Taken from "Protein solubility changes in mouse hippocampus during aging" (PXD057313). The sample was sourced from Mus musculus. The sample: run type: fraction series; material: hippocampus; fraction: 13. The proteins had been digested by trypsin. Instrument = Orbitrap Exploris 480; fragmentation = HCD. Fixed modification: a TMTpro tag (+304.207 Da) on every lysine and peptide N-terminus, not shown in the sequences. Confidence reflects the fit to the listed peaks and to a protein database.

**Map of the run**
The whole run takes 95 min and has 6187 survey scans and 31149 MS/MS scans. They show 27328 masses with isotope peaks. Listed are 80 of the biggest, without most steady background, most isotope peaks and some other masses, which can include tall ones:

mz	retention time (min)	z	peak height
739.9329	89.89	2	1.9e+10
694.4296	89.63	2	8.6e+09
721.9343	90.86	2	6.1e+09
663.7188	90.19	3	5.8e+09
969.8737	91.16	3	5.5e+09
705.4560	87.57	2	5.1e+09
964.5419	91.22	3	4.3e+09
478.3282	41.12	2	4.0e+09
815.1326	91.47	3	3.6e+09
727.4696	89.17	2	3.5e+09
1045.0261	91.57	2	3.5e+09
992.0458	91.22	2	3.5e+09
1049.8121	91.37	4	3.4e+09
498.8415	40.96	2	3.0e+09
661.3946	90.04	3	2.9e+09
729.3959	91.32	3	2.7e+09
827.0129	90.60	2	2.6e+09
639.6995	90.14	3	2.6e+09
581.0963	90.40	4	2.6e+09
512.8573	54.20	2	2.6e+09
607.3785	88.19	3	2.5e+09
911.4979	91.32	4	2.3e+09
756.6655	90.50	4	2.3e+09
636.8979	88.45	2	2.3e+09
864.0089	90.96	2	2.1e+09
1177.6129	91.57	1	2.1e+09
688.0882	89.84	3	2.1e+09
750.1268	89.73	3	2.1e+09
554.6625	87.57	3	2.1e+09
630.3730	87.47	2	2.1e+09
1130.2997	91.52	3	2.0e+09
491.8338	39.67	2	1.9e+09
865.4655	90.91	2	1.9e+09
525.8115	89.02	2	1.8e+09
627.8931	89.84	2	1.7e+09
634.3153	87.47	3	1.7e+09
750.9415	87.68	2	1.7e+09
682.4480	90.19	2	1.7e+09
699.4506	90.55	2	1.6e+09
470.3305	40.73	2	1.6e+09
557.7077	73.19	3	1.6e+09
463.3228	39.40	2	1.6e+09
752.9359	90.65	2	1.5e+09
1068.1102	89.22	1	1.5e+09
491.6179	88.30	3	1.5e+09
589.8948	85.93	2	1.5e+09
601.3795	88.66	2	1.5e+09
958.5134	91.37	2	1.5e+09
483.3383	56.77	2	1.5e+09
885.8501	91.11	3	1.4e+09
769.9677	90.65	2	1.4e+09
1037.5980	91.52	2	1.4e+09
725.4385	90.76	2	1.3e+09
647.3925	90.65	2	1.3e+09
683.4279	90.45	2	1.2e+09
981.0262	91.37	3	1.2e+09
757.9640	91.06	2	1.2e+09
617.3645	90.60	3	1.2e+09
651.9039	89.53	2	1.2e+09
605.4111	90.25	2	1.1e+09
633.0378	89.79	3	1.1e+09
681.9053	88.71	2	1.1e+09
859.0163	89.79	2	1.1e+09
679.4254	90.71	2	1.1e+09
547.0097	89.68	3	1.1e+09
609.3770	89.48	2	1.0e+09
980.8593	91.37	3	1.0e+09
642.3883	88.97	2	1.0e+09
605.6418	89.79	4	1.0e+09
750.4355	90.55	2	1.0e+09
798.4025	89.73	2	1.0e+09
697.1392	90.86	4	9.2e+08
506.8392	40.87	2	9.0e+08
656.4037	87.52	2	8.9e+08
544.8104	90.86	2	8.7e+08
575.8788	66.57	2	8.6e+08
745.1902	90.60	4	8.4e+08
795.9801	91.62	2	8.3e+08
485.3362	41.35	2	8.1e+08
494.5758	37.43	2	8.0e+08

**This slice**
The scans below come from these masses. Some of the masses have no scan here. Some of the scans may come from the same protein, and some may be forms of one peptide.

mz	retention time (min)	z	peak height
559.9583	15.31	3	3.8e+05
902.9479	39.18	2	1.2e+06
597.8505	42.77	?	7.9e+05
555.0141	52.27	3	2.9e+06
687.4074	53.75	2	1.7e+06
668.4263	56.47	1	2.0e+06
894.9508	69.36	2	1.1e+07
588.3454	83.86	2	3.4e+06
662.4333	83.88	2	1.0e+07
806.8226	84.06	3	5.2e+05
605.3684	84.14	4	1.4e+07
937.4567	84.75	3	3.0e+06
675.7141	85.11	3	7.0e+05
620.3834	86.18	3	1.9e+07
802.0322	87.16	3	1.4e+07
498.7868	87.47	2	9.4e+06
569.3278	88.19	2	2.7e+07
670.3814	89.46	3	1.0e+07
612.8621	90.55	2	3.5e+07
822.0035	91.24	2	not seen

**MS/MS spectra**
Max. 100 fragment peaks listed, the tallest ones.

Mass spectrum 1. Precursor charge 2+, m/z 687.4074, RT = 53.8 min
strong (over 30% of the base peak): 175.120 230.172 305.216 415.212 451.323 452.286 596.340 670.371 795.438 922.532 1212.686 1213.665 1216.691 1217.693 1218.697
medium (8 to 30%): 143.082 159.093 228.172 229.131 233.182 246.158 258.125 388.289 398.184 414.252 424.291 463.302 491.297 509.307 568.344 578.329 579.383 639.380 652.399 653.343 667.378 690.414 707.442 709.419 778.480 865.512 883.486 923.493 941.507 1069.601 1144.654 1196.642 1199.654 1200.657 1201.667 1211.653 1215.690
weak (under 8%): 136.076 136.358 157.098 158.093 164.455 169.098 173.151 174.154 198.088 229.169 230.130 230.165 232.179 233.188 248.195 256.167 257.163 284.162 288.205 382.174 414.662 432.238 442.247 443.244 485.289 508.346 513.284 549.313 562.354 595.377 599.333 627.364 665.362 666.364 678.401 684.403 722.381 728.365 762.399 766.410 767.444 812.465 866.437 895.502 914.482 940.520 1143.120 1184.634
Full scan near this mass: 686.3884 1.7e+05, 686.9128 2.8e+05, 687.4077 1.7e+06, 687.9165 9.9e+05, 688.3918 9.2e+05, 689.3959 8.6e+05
Matches:
#1 FGSAQQK: 99%
Peak assignments: tag ion = 305.216 | a1 = 424.291 | y1 = 451.323 | b1 = 452.286 | b2-H2O = 491.297 | b2 = 509.307 | y2-NH3 = 562.354 | a3 = 568.344 | b3-H2O = 578.329 | y2 = 579.383 | b3 = 596.340 | a4 = 639.380 | b4 = 667.378 | p-H2O^2 = 678.401 | y3-NH3 = 690.414 | y3 = 707.442 | a5 = 767.444 | y4 = 778.480 | b5 = 795.438 | y5 = 865.512 | a6 = 895.502 | y6 = 922.532 | b6 = 923.493

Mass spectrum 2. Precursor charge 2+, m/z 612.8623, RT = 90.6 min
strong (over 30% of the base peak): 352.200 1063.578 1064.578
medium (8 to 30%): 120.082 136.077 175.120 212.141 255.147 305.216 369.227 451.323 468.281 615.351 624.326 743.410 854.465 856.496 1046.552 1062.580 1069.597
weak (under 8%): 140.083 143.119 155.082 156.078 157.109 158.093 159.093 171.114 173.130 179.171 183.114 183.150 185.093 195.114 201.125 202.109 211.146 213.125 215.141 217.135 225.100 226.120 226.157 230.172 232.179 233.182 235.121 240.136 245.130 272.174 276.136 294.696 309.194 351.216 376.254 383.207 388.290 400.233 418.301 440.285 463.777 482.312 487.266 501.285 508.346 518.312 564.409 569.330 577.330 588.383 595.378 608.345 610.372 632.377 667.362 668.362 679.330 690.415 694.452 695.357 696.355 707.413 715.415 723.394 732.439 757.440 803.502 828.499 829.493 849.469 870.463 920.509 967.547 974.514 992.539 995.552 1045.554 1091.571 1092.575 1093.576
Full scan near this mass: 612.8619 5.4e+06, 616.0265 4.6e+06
Matches:
#1 YFQLPPR: 99%
Peak assignments: imm. F = 120.082 | imm. Y = 136.077 | y1-H2O = 157.109 | y1-NH3 = 158.093 | y1 = 175.120 | y2-NH3 = 255.147 | y2 = 272.174 | tag ion = 305.216 | y3-H2O = 351.216 | y3-NH3 = 352.200 | y3 = 369.227 | a1 = 440.285 | b1 = 468.281 | y4 = 482.312 | y5 = 610.372 | b2 = 615.351 | a3 = 715.415 | b3 = 743.410 | y6 = 757.440 | a4 = 828.499 | b4 = 856.496

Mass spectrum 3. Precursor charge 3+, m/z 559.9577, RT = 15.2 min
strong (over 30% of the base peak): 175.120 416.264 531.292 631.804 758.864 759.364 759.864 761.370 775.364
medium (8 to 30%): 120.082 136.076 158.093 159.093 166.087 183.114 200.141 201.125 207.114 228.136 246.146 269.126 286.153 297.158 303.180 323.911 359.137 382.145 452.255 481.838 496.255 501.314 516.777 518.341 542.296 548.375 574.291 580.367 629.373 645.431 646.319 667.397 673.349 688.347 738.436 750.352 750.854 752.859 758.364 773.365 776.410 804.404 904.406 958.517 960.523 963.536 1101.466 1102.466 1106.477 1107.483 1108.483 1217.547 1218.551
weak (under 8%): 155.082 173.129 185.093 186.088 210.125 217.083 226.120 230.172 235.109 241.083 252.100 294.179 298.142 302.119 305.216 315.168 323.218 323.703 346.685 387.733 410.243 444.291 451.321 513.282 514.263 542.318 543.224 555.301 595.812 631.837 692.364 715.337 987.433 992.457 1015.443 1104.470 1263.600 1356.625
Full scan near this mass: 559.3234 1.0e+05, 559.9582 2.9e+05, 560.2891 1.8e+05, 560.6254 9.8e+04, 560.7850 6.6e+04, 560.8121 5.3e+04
Matches:
#1 RGQQEEDDLQR: 99%
Peak assignments: y1-NH3 = 158.093 | y1 = 175.120 | y2-NH3 = 286.153 | y2 = 303.180 | tag ion = 305.216 | b3^2 = 323.703 | b4^2 = 387.733 | y3 = 416.264 | b5^2 = 452.255 | b2-NH3 = 501.314 | y4-H2O = 513.282 | y4-NH3 = 514.263 | b6^2 = 516.777 | b2 = 518.341 | y4 = 531.292 | b7^2 = 574.291 | b3-NH3 = 629.373 | b8^2 = 631.804 | y5 = 646.319 | b9^2 = 688.347 | y6 = 775.364 | y7 = 904.406 | y8-NH3 = 1015.443 | y10 = 1217.547 | y10 13C = 1218.551

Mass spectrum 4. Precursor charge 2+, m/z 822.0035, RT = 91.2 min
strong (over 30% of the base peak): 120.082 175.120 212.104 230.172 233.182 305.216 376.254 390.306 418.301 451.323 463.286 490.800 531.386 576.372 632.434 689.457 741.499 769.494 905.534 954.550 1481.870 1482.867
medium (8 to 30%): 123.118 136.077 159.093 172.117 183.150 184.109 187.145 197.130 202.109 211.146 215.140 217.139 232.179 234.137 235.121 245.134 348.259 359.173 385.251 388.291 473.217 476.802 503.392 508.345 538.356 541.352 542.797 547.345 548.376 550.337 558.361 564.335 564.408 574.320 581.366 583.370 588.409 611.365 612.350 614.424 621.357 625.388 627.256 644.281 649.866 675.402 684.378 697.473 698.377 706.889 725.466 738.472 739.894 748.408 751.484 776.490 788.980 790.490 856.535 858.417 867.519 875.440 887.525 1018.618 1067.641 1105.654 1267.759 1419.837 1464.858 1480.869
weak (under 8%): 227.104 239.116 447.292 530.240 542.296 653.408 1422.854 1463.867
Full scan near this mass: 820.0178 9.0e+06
Matches:
#1 ASIISELSSK: 99%
Peak assignments: tag ion = 305.216 | a1 = 348.259 | b1 = 376.254 | y1 = 451.323 | b2 = 463.286 | y2 = 538.356 | a3 = 548.376 | b3-H2O = 558.361 | b3 = 576.372 | y3 = 625.388 | b4 = 689.457 | y4 = 738.472 | b5 = 776.490 | y5 = 867.519 | b6-H2O = 887.525 | b6 = 905.534 | y6 = 954.550 | b7 = 1018.618 | y7 = 1067.641 | b8 = 1105.654 | y9 = 1267.759

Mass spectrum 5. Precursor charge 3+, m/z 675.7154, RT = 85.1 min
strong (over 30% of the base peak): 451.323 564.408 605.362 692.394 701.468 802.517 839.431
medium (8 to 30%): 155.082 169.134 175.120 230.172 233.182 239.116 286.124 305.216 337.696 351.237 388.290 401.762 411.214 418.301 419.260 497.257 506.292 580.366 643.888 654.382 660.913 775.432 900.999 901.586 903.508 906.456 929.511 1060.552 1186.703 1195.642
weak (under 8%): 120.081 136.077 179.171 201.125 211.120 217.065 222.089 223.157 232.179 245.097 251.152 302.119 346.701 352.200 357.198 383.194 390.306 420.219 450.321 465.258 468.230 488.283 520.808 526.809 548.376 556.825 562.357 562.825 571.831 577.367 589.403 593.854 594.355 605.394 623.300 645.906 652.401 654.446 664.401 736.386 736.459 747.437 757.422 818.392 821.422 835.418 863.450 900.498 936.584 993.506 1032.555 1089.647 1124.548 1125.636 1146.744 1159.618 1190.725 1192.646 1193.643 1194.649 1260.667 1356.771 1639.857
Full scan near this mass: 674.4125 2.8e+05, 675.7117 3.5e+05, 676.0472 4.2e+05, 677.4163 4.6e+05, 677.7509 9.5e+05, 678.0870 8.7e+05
Matches:
#1 NSVSM(ox)PGMVTHIK: 99%
Peak assignments: internal-PG = 155.082 | internal-VT = 201.125 | internal-TH-CO = 211.120 | internal-HI-CO = 223.157 | internal-TH = 239.116 | internal-M(ox)P = 245.097 | internal-HI = 251.152 | internal-PGM = 286.124 | internal-M(ox)PG = 302.119 | tag ion = 305.216 | y3^2 = 351.237 | internal-THI = 352.200 | y4^2 = 401.762 | b1 = 419.260 | y1 = 451.323 | b2-H2O = 488.283 | b2 = 506.292 | y2 = 564.408 | a3 = 577.367 | y8^2 = 593.854 | y8^2 13C = 594.355 | b3 = 605.362 | internal-PGMVTH = 623.300 | p-CH4SO^3 = 654.382 | a4 = 664.401 | b4 = 692.394 | y3 = 701.468 | b5-CH4SO = 775.432 | y4 = 802.517 | b5-H2O = 821.422 | b5 = 839.431 | y5 = 901.586 | b7-CH4SO = 929.511 | b7 = 993.506 | b8-CH4SO = 1060.552 | y7 = 1089.647 | b8 = 1124.548 | b9-CH4SO = 1159.618 | y8 = 1186.703 | b10-CH4SO = 1260.667 | y10-CH4SO = 1356.771

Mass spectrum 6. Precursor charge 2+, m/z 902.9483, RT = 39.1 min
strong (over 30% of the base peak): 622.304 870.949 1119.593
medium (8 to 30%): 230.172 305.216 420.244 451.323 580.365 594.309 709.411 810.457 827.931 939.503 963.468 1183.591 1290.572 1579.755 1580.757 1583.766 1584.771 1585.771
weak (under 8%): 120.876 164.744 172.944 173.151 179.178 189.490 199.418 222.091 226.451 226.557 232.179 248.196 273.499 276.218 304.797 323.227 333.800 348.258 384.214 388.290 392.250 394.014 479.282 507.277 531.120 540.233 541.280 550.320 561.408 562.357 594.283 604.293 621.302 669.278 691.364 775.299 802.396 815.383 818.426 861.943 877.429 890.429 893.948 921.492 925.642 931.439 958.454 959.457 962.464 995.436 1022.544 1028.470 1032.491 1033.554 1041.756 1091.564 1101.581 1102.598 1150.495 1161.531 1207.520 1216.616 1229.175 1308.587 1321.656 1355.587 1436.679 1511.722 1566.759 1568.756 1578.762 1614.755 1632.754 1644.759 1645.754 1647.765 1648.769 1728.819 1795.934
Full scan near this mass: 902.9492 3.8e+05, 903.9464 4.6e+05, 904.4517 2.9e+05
Matches:
#1 DSDPM(ox)ETEEK: 99%
Peak assignments: tag ion = 305.216 | a1 = 392.250 | b1 = 420.244 | y1 = 451.323 | a2 = 479.282 | b2 = 507.277 | y2-H2O = 562.357 | y2 = 580.365 | a3 = 594.309 | b3-H2O = 604.293 | b3 = 622.304 | y3 = 709.411 | b5-CH4SO = 802.396 | y4 = 810.457 | p-CH4SO^2 = 870.949 | p-H2O^2 = 893.948 | y5-H2O = 921.492 | b6-CH4SO = 931.439 | y5 = 939.503 | b6 = 995.436 | y6-CH4SO = 1022.544 | b7-CH4SO = 1032.491 | y7-CH4SO = 1119.593 | b8-CH4SO = 1161.531 | y7 = 1183.591 | b8-H2O = 1207.520 | b9-CH4SO = 1290.572 | y9-CH4SO = 1321.656

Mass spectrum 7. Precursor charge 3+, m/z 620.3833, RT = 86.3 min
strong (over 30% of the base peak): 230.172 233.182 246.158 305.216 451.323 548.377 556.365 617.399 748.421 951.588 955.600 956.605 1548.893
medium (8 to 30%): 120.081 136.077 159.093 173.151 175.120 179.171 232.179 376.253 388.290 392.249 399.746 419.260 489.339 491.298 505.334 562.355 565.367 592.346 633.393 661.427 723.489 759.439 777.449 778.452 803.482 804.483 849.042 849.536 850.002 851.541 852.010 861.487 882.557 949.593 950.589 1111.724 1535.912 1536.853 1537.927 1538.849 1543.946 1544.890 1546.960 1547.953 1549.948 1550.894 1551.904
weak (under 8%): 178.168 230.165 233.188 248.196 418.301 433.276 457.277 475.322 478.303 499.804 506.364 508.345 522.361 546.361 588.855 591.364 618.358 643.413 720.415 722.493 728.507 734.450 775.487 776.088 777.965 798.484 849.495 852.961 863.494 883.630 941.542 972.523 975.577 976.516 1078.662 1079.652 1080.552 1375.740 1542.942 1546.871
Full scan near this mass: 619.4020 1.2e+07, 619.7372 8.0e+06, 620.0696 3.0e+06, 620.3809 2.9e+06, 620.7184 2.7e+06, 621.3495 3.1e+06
Matches:
#1 SLQDPMKK: 98%
Peak assignments: tag ion = 305.216 | b1 = 392.249 | y1 = 451.323 | b2 = 505.334 | y4^2 = 556.365 | b3 = 633.393 | y7^2 = 734.450 | b4 = 748.421 | y2 = 883.630 | b6 = 976.516 | y4 = 1111.724

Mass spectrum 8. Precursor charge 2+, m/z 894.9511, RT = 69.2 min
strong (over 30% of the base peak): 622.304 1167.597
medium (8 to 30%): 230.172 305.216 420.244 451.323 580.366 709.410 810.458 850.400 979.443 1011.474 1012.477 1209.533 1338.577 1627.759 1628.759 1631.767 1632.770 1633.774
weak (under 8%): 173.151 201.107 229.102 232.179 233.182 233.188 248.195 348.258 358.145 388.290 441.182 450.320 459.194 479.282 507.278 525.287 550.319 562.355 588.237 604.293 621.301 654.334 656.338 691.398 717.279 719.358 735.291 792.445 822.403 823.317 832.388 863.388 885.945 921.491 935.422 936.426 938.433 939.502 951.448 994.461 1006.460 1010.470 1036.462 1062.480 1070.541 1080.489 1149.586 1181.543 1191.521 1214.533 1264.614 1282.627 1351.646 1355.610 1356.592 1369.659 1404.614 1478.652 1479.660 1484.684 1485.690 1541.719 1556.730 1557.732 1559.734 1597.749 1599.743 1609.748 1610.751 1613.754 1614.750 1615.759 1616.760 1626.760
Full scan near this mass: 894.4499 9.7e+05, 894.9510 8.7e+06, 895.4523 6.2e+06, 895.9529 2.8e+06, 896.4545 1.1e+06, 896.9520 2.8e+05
Relative to scan 6, the neutral mass is about 15.99 Da lighter. Recurring here: that scan's b1, b2, b3, y1, y2, y3, y4 and y5. Moved by the same mass: that scan's b6 to 979.443, y7 to 1167.597.
Matches:
#1 DSDPMETEEK: 99%
Peak assignments: internal-PM-CO = 201.107 | internal-PM = 229.102 | tag ion = 305.216 | internal-PME = 358.145 | b1 = 420.244 | y1 = 451.323 | internal-PMET = 459.194 | a2 = 479.282 | b2 = 507.278 | y2-H2O = 562.355 | y2 = 580.366 | internal-PMETE = 588.237 | b3-H2O = 604.293 | b3 = 622.304 | y3-H2O = 691.398 | y3 = 709.410 | internal-PMETEE = 717.279 | b4 = 719.358 | y4-H2O = 792.445 | y4 = 810.458 | a5 = 822.403 | b5-H2O = 832.388 | b5 = 850.400 | p-H2O^2 = 885.945 | y5-H2O = 921.491 | y5 = 939.502 | a6 = 951.448 | b6 = 979.443 | b7-H2O = 1062.480 | y6 = 1070.541 | b7 = 1080.489 | y7-H2O = 1149.586 | y7 = 1167.597 | a8 = 1181.543 | b8-H2O = 1191.521 | b8 = 1209.533 | y8-H2O = 1264.614 | y8 = 1282.627 | b9 = 1338.577 | y9-H2O = 1351.646 | y9 = 1369.659

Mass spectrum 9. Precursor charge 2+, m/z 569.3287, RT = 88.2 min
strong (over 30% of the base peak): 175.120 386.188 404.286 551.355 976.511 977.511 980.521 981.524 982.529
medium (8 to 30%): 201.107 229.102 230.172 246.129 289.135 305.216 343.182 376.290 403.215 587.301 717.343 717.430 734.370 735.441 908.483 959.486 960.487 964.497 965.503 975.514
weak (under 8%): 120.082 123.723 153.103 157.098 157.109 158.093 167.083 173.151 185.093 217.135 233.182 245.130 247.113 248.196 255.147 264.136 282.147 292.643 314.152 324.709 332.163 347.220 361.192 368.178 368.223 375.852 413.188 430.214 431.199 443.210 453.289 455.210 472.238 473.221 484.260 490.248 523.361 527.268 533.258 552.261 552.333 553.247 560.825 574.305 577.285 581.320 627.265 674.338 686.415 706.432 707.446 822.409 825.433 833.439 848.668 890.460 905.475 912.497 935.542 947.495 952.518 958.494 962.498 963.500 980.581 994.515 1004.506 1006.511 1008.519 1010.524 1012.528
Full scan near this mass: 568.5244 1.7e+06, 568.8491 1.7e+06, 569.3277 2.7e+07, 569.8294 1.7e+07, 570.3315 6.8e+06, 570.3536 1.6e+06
Matches:
#1 VFPSPMR: 95%
Peak assignments: imm. F = 120.082 | y1-H2O = 157.109 | y1-NH3 = 158.093 | y1 = 175.120 | internal-PSP-H2O = 264.136 | internal-PSP = 282.147 | y2-NH3 = 289.135 | tag ion = 305.216 | internal-FPS-H2O = 314.152 | internal-FPS = 332.163 | a1 = 376.290 | y3-NH3 = 386.188 | y3 = 403.215 | b1 = 404.286 | internal-PSPM = 413.188 | y4-H2O = 472.238 | y4-NH3 = 473.221 | y4 = 490.248 | a2 = 523.361 | b2 = 551.355 | y5 = 587.301 | a4 = 707.446 | y6-NH3 = 717.343 | b4-H2O = 717.430 | y6 = 734.370 | b4 = 735.441

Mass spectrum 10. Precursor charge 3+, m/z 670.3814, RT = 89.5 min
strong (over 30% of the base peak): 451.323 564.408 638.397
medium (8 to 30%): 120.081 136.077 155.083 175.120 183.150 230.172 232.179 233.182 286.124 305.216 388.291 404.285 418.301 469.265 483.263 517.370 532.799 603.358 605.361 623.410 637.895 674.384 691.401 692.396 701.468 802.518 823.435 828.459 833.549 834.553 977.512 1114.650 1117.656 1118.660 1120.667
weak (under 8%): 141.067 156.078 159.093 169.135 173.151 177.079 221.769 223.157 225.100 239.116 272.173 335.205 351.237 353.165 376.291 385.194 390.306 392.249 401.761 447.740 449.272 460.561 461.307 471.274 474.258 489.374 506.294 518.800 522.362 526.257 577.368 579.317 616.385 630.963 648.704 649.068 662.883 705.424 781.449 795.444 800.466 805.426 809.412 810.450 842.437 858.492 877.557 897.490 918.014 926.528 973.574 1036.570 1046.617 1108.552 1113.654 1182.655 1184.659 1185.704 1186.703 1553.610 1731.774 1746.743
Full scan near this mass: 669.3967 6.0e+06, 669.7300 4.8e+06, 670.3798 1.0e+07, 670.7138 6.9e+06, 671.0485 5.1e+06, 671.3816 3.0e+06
Against scan 5, this peptide measures about 16.00 Da lighter. Recurring here: that scan's b4, y1, y2, y3, y3^2, y4, y4^2 and y8. Shifted by that mass: that scan's b5 to 823.435, b7 to 977.512, b8 to 1108.552.
Matches:
#1 NSVSMPGMVTHIK: 98%
Peak assignments: internal-MPG = 286.124 | tag ion = 305.216 | y3^2 = 351.237 | internal-PGMV = 385.194 | y4^2 = 401.761 | y1 = 451.323 | b2 = 506.294 | y2 = 564.408 | a3 = 577.368 | b3 = 605.361 | b4-H2O = 674.384 | b4 = 692.396 | y3 = 701.468 | a5 = 795.444 | y4 = 802.518 | b5-H2O = 805.426 | b5 = 823.435 | b7 = 977.512 | b8 = 1108.552 | y8 = 1186.703

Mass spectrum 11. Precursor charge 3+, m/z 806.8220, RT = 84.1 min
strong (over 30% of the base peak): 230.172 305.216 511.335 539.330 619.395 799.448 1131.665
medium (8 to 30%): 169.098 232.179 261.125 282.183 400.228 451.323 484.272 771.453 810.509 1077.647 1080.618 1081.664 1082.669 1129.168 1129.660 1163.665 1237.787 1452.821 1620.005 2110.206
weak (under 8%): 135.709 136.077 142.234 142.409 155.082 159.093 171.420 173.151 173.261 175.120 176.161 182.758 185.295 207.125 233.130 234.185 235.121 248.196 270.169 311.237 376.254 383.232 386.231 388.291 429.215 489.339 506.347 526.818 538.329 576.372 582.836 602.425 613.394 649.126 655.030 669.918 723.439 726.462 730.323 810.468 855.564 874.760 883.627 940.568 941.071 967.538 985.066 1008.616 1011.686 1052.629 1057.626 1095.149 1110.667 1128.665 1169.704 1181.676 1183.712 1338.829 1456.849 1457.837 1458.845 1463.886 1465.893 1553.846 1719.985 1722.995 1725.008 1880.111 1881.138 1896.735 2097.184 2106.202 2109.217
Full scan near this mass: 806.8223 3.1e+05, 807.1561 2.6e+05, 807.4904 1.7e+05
Matches:
#1 PHPYPALTPEQKK: 99%
Peak assignments: imm. Y = 136.077 | internal-PA = 169.098 | internal-HP-CO = 207.125 | internal-PY-CO = 233.130 | internal-HP = 235.121 | internal-PY = 261.125 | b2^2 = 270.169 | internal-PAL = 282.183 | tag ion = 305.216 | internal-PALT = 383.232 | b4^2 = 400.228 | internal-PYPA = 429.215 | y1 = 451.323 | b6^2 = 484.272 | y3^2 = 506.347 | a2 = 511.335 | b2 = 539.330 | y5^2 = 619.395 | y6^2 = 669.918 | y7^2 = 726.462 | a4 = 771.453 | b4 = 799.448 | y9^2 = 810.509 | y2 = 883.627 | y11^2 = 940.568 | y11^2 13C = 941.071 | b6 = 967.538 | y3 = 1011.686 | a7 = 1052.629 | b7 = 1080.618 | b8-H2O = 1163.665 | b8 = 1181.676 | y5 = 1237.787 | y6 = 1338.829 | y9 = 1620.005 | y11 = 1880.111

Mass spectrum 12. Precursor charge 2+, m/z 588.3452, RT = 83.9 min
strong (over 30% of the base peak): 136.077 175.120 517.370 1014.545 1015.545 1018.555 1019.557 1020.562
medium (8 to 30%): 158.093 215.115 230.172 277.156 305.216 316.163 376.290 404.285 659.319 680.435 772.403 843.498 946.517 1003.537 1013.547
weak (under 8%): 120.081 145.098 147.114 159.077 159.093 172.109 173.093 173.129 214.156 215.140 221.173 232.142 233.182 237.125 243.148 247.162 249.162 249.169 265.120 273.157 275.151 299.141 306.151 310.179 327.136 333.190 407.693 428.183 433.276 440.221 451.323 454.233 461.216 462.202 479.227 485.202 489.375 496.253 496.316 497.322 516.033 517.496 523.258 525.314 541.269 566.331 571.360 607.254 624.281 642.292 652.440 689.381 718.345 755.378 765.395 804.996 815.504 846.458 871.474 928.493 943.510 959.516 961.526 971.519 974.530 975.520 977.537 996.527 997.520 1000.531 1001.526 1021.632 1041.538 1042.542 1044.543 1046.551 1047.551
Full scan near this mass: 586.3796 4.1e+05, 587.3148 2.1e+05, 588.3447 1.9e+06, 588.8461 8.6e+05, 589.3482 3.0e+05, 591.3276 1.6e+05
Matches:
#1 VLYYTGR: 99%
Peak assignments: imm. Y = 136.077 | y1-NH3 = 158.093 | y1 = 175.120 | y2-NH3 = 215.115 | y2 = 232.142 | tag ion = 305.216 | y3-NH3 = 316.163 | y3 = 333.190 | a1 = 376.290 | b1 = 404.285 | internal-YYT = 428.183 | internal-LYY = 440.221 | y4-NH3 = 479.227 | internal-YYTG = 485.202 | a2 = 489.375 | y4 = 496.253 | b2 = 517.370 | internal-LYYT = 541.269 | y5-NH3 = 642.292 | a3 = 652.440 | y5 = 659.319 | b3 = 680.435 | y6-NH3 = 755.378 | y6 = 772.403 | a4 = 815.504 | b4 = 843.498

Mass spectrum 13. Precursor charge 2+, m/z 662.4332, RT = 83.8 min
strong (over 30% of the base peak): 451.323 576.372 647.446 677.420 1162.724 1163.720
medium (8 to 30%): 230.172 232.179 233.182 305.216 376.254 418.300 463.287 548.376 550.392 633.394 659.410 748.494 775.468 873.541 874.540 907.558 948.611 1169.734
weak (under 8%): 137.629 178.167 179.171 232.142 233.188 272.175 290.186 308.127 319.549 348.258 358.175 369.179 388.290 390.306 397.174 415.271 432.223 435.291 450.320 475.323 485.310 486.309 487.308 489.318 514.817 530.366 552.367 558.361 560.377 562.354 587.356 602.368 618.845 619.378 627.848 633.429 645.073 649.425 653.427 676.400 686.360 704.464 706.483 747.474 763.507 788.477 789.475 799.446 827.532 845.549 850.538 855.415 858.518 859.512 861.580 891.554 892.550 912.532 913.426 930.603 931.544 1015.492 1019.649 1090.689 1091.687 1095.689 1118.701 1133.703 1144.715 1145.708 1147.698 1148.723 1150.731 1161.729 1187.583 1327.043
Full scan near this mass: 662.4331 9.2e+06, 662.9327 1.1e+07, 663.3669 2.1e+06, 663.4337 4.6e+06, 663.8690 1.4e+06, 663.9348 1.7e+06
Matches:
#1 ASLTPVK: 99%
Peak assignments: tag ion = 305.216 | a1 = 348.258 | b1 = 376.254 | a2 = 435.291 | y1 = 451.323 | b2 = 463.287 | a3 = 548.376 | y2 = 550.392 | b3-H2O = 558.361 | b3 = 576.372 | y3 = 647.446 | a4 = 649.425 | p-H2O^2 = 653.427 | b4-H2O = 659.410 | b4 = 677.420 | y4 = 748.494 | a6 = 845.549 | y5 = 861.580 | b6 = 873.541 | b6 13C = 874.540 | y6-H2O = 930.603 | y6 = 948.611

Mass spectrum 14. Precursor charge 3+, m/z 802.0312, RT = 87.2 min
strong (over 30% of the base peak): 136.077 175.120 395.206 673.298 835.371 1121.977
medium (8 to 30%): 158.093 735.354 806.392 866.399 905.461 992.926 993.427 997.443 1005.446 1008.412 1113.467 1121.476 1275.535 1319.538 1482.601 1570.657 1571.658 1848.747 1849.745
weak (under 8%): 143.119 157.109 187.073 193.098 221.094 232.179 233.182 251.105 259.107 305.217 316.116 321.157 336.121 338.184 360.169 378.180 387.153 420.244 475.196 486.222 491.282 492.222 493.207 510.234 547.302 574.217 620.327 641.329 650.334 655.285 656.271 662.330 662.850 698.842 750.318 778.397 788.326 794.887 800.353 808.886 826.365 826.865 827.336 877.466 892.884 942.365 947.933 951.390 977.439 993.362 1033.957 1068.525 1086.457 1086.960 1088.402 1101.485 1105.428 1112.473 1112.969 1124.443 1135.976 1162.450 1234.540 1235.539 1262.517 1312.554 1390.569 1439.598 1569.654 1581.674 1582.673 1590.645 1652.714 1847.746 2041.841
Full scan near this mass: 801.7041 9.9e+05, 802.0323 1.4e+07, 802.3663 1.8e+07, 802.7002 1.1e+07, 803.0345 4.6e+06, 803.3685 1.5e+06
Matches:
#1 DAEDAVYGRDGYDYDGYR: 99%
Peak assignments: imm. Y = 136.077 | y1-H2O = 157.109 | y1-NH3 = 158.093 | y1 = 175.120 | internal-DA = 187.073 | internal-YG-CO = 193.098 | internal-YG = 221.094 | tag ion = 305.217 | internal-AED = 316.116 | y2-NH3 = 321.157 | internal-DGY = 336.121 | y2 = 338.184 | y3-NH3 = 378.180 | internal-AEDA = 387.153 | y3 = 395.206 | b1 = 420.244 | b2 = 491.282 | y4-H2O = 492.222 | y4-NH3 = 493.207 | y4 = 510.234 | b3 = 620.327 | b9^2 = 641.329 | y5-H2O = 655.285 | y5-NH3 = 656.271 | y5 = 673.298 | b10^2 = 698.842 | b4 = 735.354 | y12^2 = 750.318 | a5 = 778.397 | y6 = 788.326 | b5 = 806.392 | b12^2 = 808.886 | y14-H2O^2 = 826.365 | y14-NH3^2 = 826.865 | y14^2 = 835.371 | b13^2 = 866.399 | a6 = 877.466 | y15^2 = 892.884 | b6 = 905.461 | b14^2 = 947.933 | y7 = 951.390 | y17^2 = 992.926 | y17^2 13C = 993.427 | b15^2 = 1005.446 | y8 = 1008.412 | b16^2 = 1033.957 | b7 = 1068.525 | y9-H2O = 1105.428 | y10-NH3 = 1262.517 | y11-NH3 = 1319.538 | y12-NH3 = 1482.601 | y13-NH3 = 1581.674 | y13-NH3 13C = 1582.673 | y14-NH3 = 1652.714

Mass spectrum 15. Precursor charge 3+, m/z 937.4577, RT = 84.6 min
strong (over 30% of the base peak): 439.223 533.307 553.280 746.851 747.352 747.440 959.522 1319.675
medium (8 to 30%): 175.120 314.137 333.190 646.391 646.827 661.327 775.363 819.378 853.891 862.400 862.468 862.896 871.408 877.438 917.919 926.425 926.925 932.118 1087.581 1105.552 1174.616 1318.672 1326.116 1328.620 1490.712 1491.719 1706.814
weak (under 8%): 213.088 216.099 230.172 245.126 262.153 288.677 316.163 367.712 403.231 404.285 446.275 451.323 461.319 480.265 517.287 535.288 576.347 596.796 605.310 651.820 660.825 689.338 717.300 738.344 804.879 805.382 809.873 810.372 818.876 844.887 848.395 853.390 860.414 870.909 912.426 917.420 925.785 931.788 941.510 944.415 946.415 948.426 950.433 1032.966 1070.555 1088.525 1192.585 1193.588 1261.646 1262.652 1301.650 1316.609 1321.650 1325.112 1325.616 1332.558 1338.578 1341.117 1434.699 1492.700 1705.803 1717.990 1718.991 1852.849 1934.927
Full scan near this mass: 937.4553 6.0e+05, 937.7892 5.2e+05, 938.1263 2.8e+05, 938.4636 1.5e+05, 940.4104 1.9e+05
Matches:
#1 RDGEDLDSQGDGSSQPDTISIASR: 99%
Peak assignments: y1 = 175.120 | internal-PD = 213.088 | internal-SQ = 216.099 | y2-NH3 = 245.126 | y2 = 262.153 | b2^2 = 288.677 | internal-PDT = 314.137 | y3-NH3 = 316.163 | y3 = 333.190 | b5^2 = 439.223 | y4 = 446.275 | b1 = 461.319 | y9^2 = 480.265 | y5 = 533.307 | y10-H2O^2 = 535.288 | b7^2 = 553.280 | b2 = 576.347 | b8^2 = 596.796 | y6 = 646.391 | b9-H2O^2 = 651.820 | b9^2 = 660.825 | b10^2 = 689.338 | b11-NH3^2 = 738.344 | b11^2 = 746.851 | b11^2 13C = 747.352 | y7 = 747.440 | b12^2 = 775.363 | b13-H2O^2 = 809.873 | b13-NH3^2 = 810.372 | b13^2 = 818.876 | b13^2 13C = 819.378 | b14-H2O^2 = 853.390 | b14-H2O^2 13C = 853.891 | b5-NH3 = 860.414 | b14^2 = 862.400 | y8 = 862.468 | b14^2 13C = 862.896 | b5 = 877.438 | b15-H2O^2 = 917.420 | b15-NH3^2 = 917.919 | b15^2 = 926.425 | b15^2 13C = 926.925 | p-NH3^3 = 931.788 | p-NH3^3 13C = 932.118 | y9-H2O = 941.510 | y9 = 959.522 | y10-NH3 = 1070.555 | y10 = 1087.581 | b7-NH3 = 1088.525 | b7 = 1105.552 | y11 = 1174.616 | b8 = 1192.585 | b8 13C = 1193.588 | y12 = 1261.646 | y12 13C = 1262.652 | y13-NH3 = 1301.650 | y13 = 1318.672 | y13 13C = 1319.675 | y15 = 1490.712 | y15 13C = 1491.719 | b11 = 1492.700 | y17 = 1705.803

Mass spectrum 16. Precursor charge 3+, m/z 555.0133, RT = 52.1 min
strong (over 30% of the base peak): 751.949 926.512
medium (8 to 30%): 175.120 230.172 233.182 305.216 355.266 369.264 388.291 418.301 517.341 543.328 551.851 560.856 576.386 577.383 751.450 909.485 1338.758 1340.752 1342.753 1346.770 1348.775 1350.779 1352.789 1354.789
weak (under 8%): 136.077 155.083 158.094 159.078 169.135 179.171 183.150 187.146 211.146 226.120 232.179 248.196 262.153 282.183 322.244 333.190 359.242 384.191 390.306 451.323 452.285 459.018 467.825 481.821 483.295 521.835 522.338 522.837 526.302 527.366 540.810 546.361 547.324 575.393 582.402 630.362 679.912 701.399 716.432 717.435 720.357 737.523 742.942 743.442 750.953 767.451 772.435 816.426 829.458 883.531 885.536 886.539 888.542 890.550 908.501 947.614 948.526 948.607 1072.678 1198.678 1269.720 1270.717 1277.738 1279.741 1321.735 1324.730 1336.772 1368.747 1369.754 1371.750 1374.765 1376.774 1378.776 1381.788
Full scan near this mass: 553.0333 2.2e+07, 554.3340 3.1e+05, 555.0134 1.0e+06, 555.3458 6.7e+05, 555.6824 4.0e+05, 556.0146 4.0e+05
Matches:
#1 KPGAASPLASR: 99%
Peak assignments: y1-NH3 = 158.094 | y1 = 175.120 | internal-PGA = 226.120 | y2 = 262.153 | internal-PLA = 282.183 | tag ion = 305.216 | y3 = 333.190 | b1^2 = 369.264 | internal-PGAAS = 384.191 | b4^2 = 481.821 | b5^2 = 517.341 | y5-NH3 = 526.302 | y5 = 543.328 | b6-H2O^2 = 551.851 | b6^2 = 560.856 | y6 = 630.362 | y7 = 701.399 | b1 = 737.523 | y8 = 772.435 | y9 = 829.458 | y10-H2O = 908.501 | y10-NH3 = 909.485 | y10 = 926.512

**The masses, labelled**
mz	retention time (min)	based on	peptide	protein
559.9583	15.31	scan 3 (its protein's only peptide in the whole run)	RGQQEEDDLQR	Ankrd13d (rests on one peptide)
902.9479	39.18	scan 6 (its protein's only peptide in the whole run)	DSDPM(ox)ETEEK	Psmd1 (rests on one peptide)
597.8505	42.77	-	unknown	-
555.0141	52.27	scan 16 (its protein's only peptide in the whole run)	KPGAASPLASR	Pcdhgc3 (rests on one peptide)
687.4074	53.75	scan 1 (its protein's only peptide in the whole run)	FGSAQQK	Acads (rests on one peptide)
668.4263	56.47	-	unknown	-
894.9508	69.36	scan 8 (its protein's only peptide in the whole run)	DSDPMETEEK	Psmd1 (rests on one peptide)
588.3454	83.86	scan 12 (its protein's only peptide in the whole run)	VLYYTGR	Gfm1 (rests on one peptide)
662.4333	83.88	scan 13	ASLTPVK	Arhgap39 (or a close relative)
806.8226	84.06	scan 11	PHPYPALTPEQKK	Aldoa
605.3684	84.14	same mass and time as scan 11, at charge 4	PHPYPALTPEQKK	Aldoa
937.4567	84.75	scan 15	RDGEDLDSQGDGSSQPDTISIASR	Trio
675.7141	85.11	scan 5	NSVSM(ox)PGMVTHIK	Trio
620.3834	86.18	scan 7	SLQDPMKK	Ica1
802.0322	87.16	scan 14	DAEDAVYGRDGYDYDGYR	Srsf1
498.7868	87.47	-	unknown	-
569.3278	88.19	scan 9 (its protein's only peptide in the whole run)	VFPSPMR	Plcl2 (rests on one peptide)
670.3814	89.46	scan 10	NSVSMPGMVTHIK	Trio
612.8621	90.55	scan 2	YFQLPPR	Shank1
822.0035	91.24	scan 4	ASIISELSSK	Shank1

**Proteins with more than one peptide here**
- Scans 2 and 4: 2 peptides of SH3 and multiple ankyrin repeat domains protein 1 (Shank1, D3YZU1). These scans cover residues 1092-1098 and 1874-1883 of its 2167 residues.
- Scans 5, 10 and 15: 2 peptides of Triple functional domain protein (Trio, Q0KL02). These scans cover residues 1091-1103 and 1620-1643 of its 3102 residues.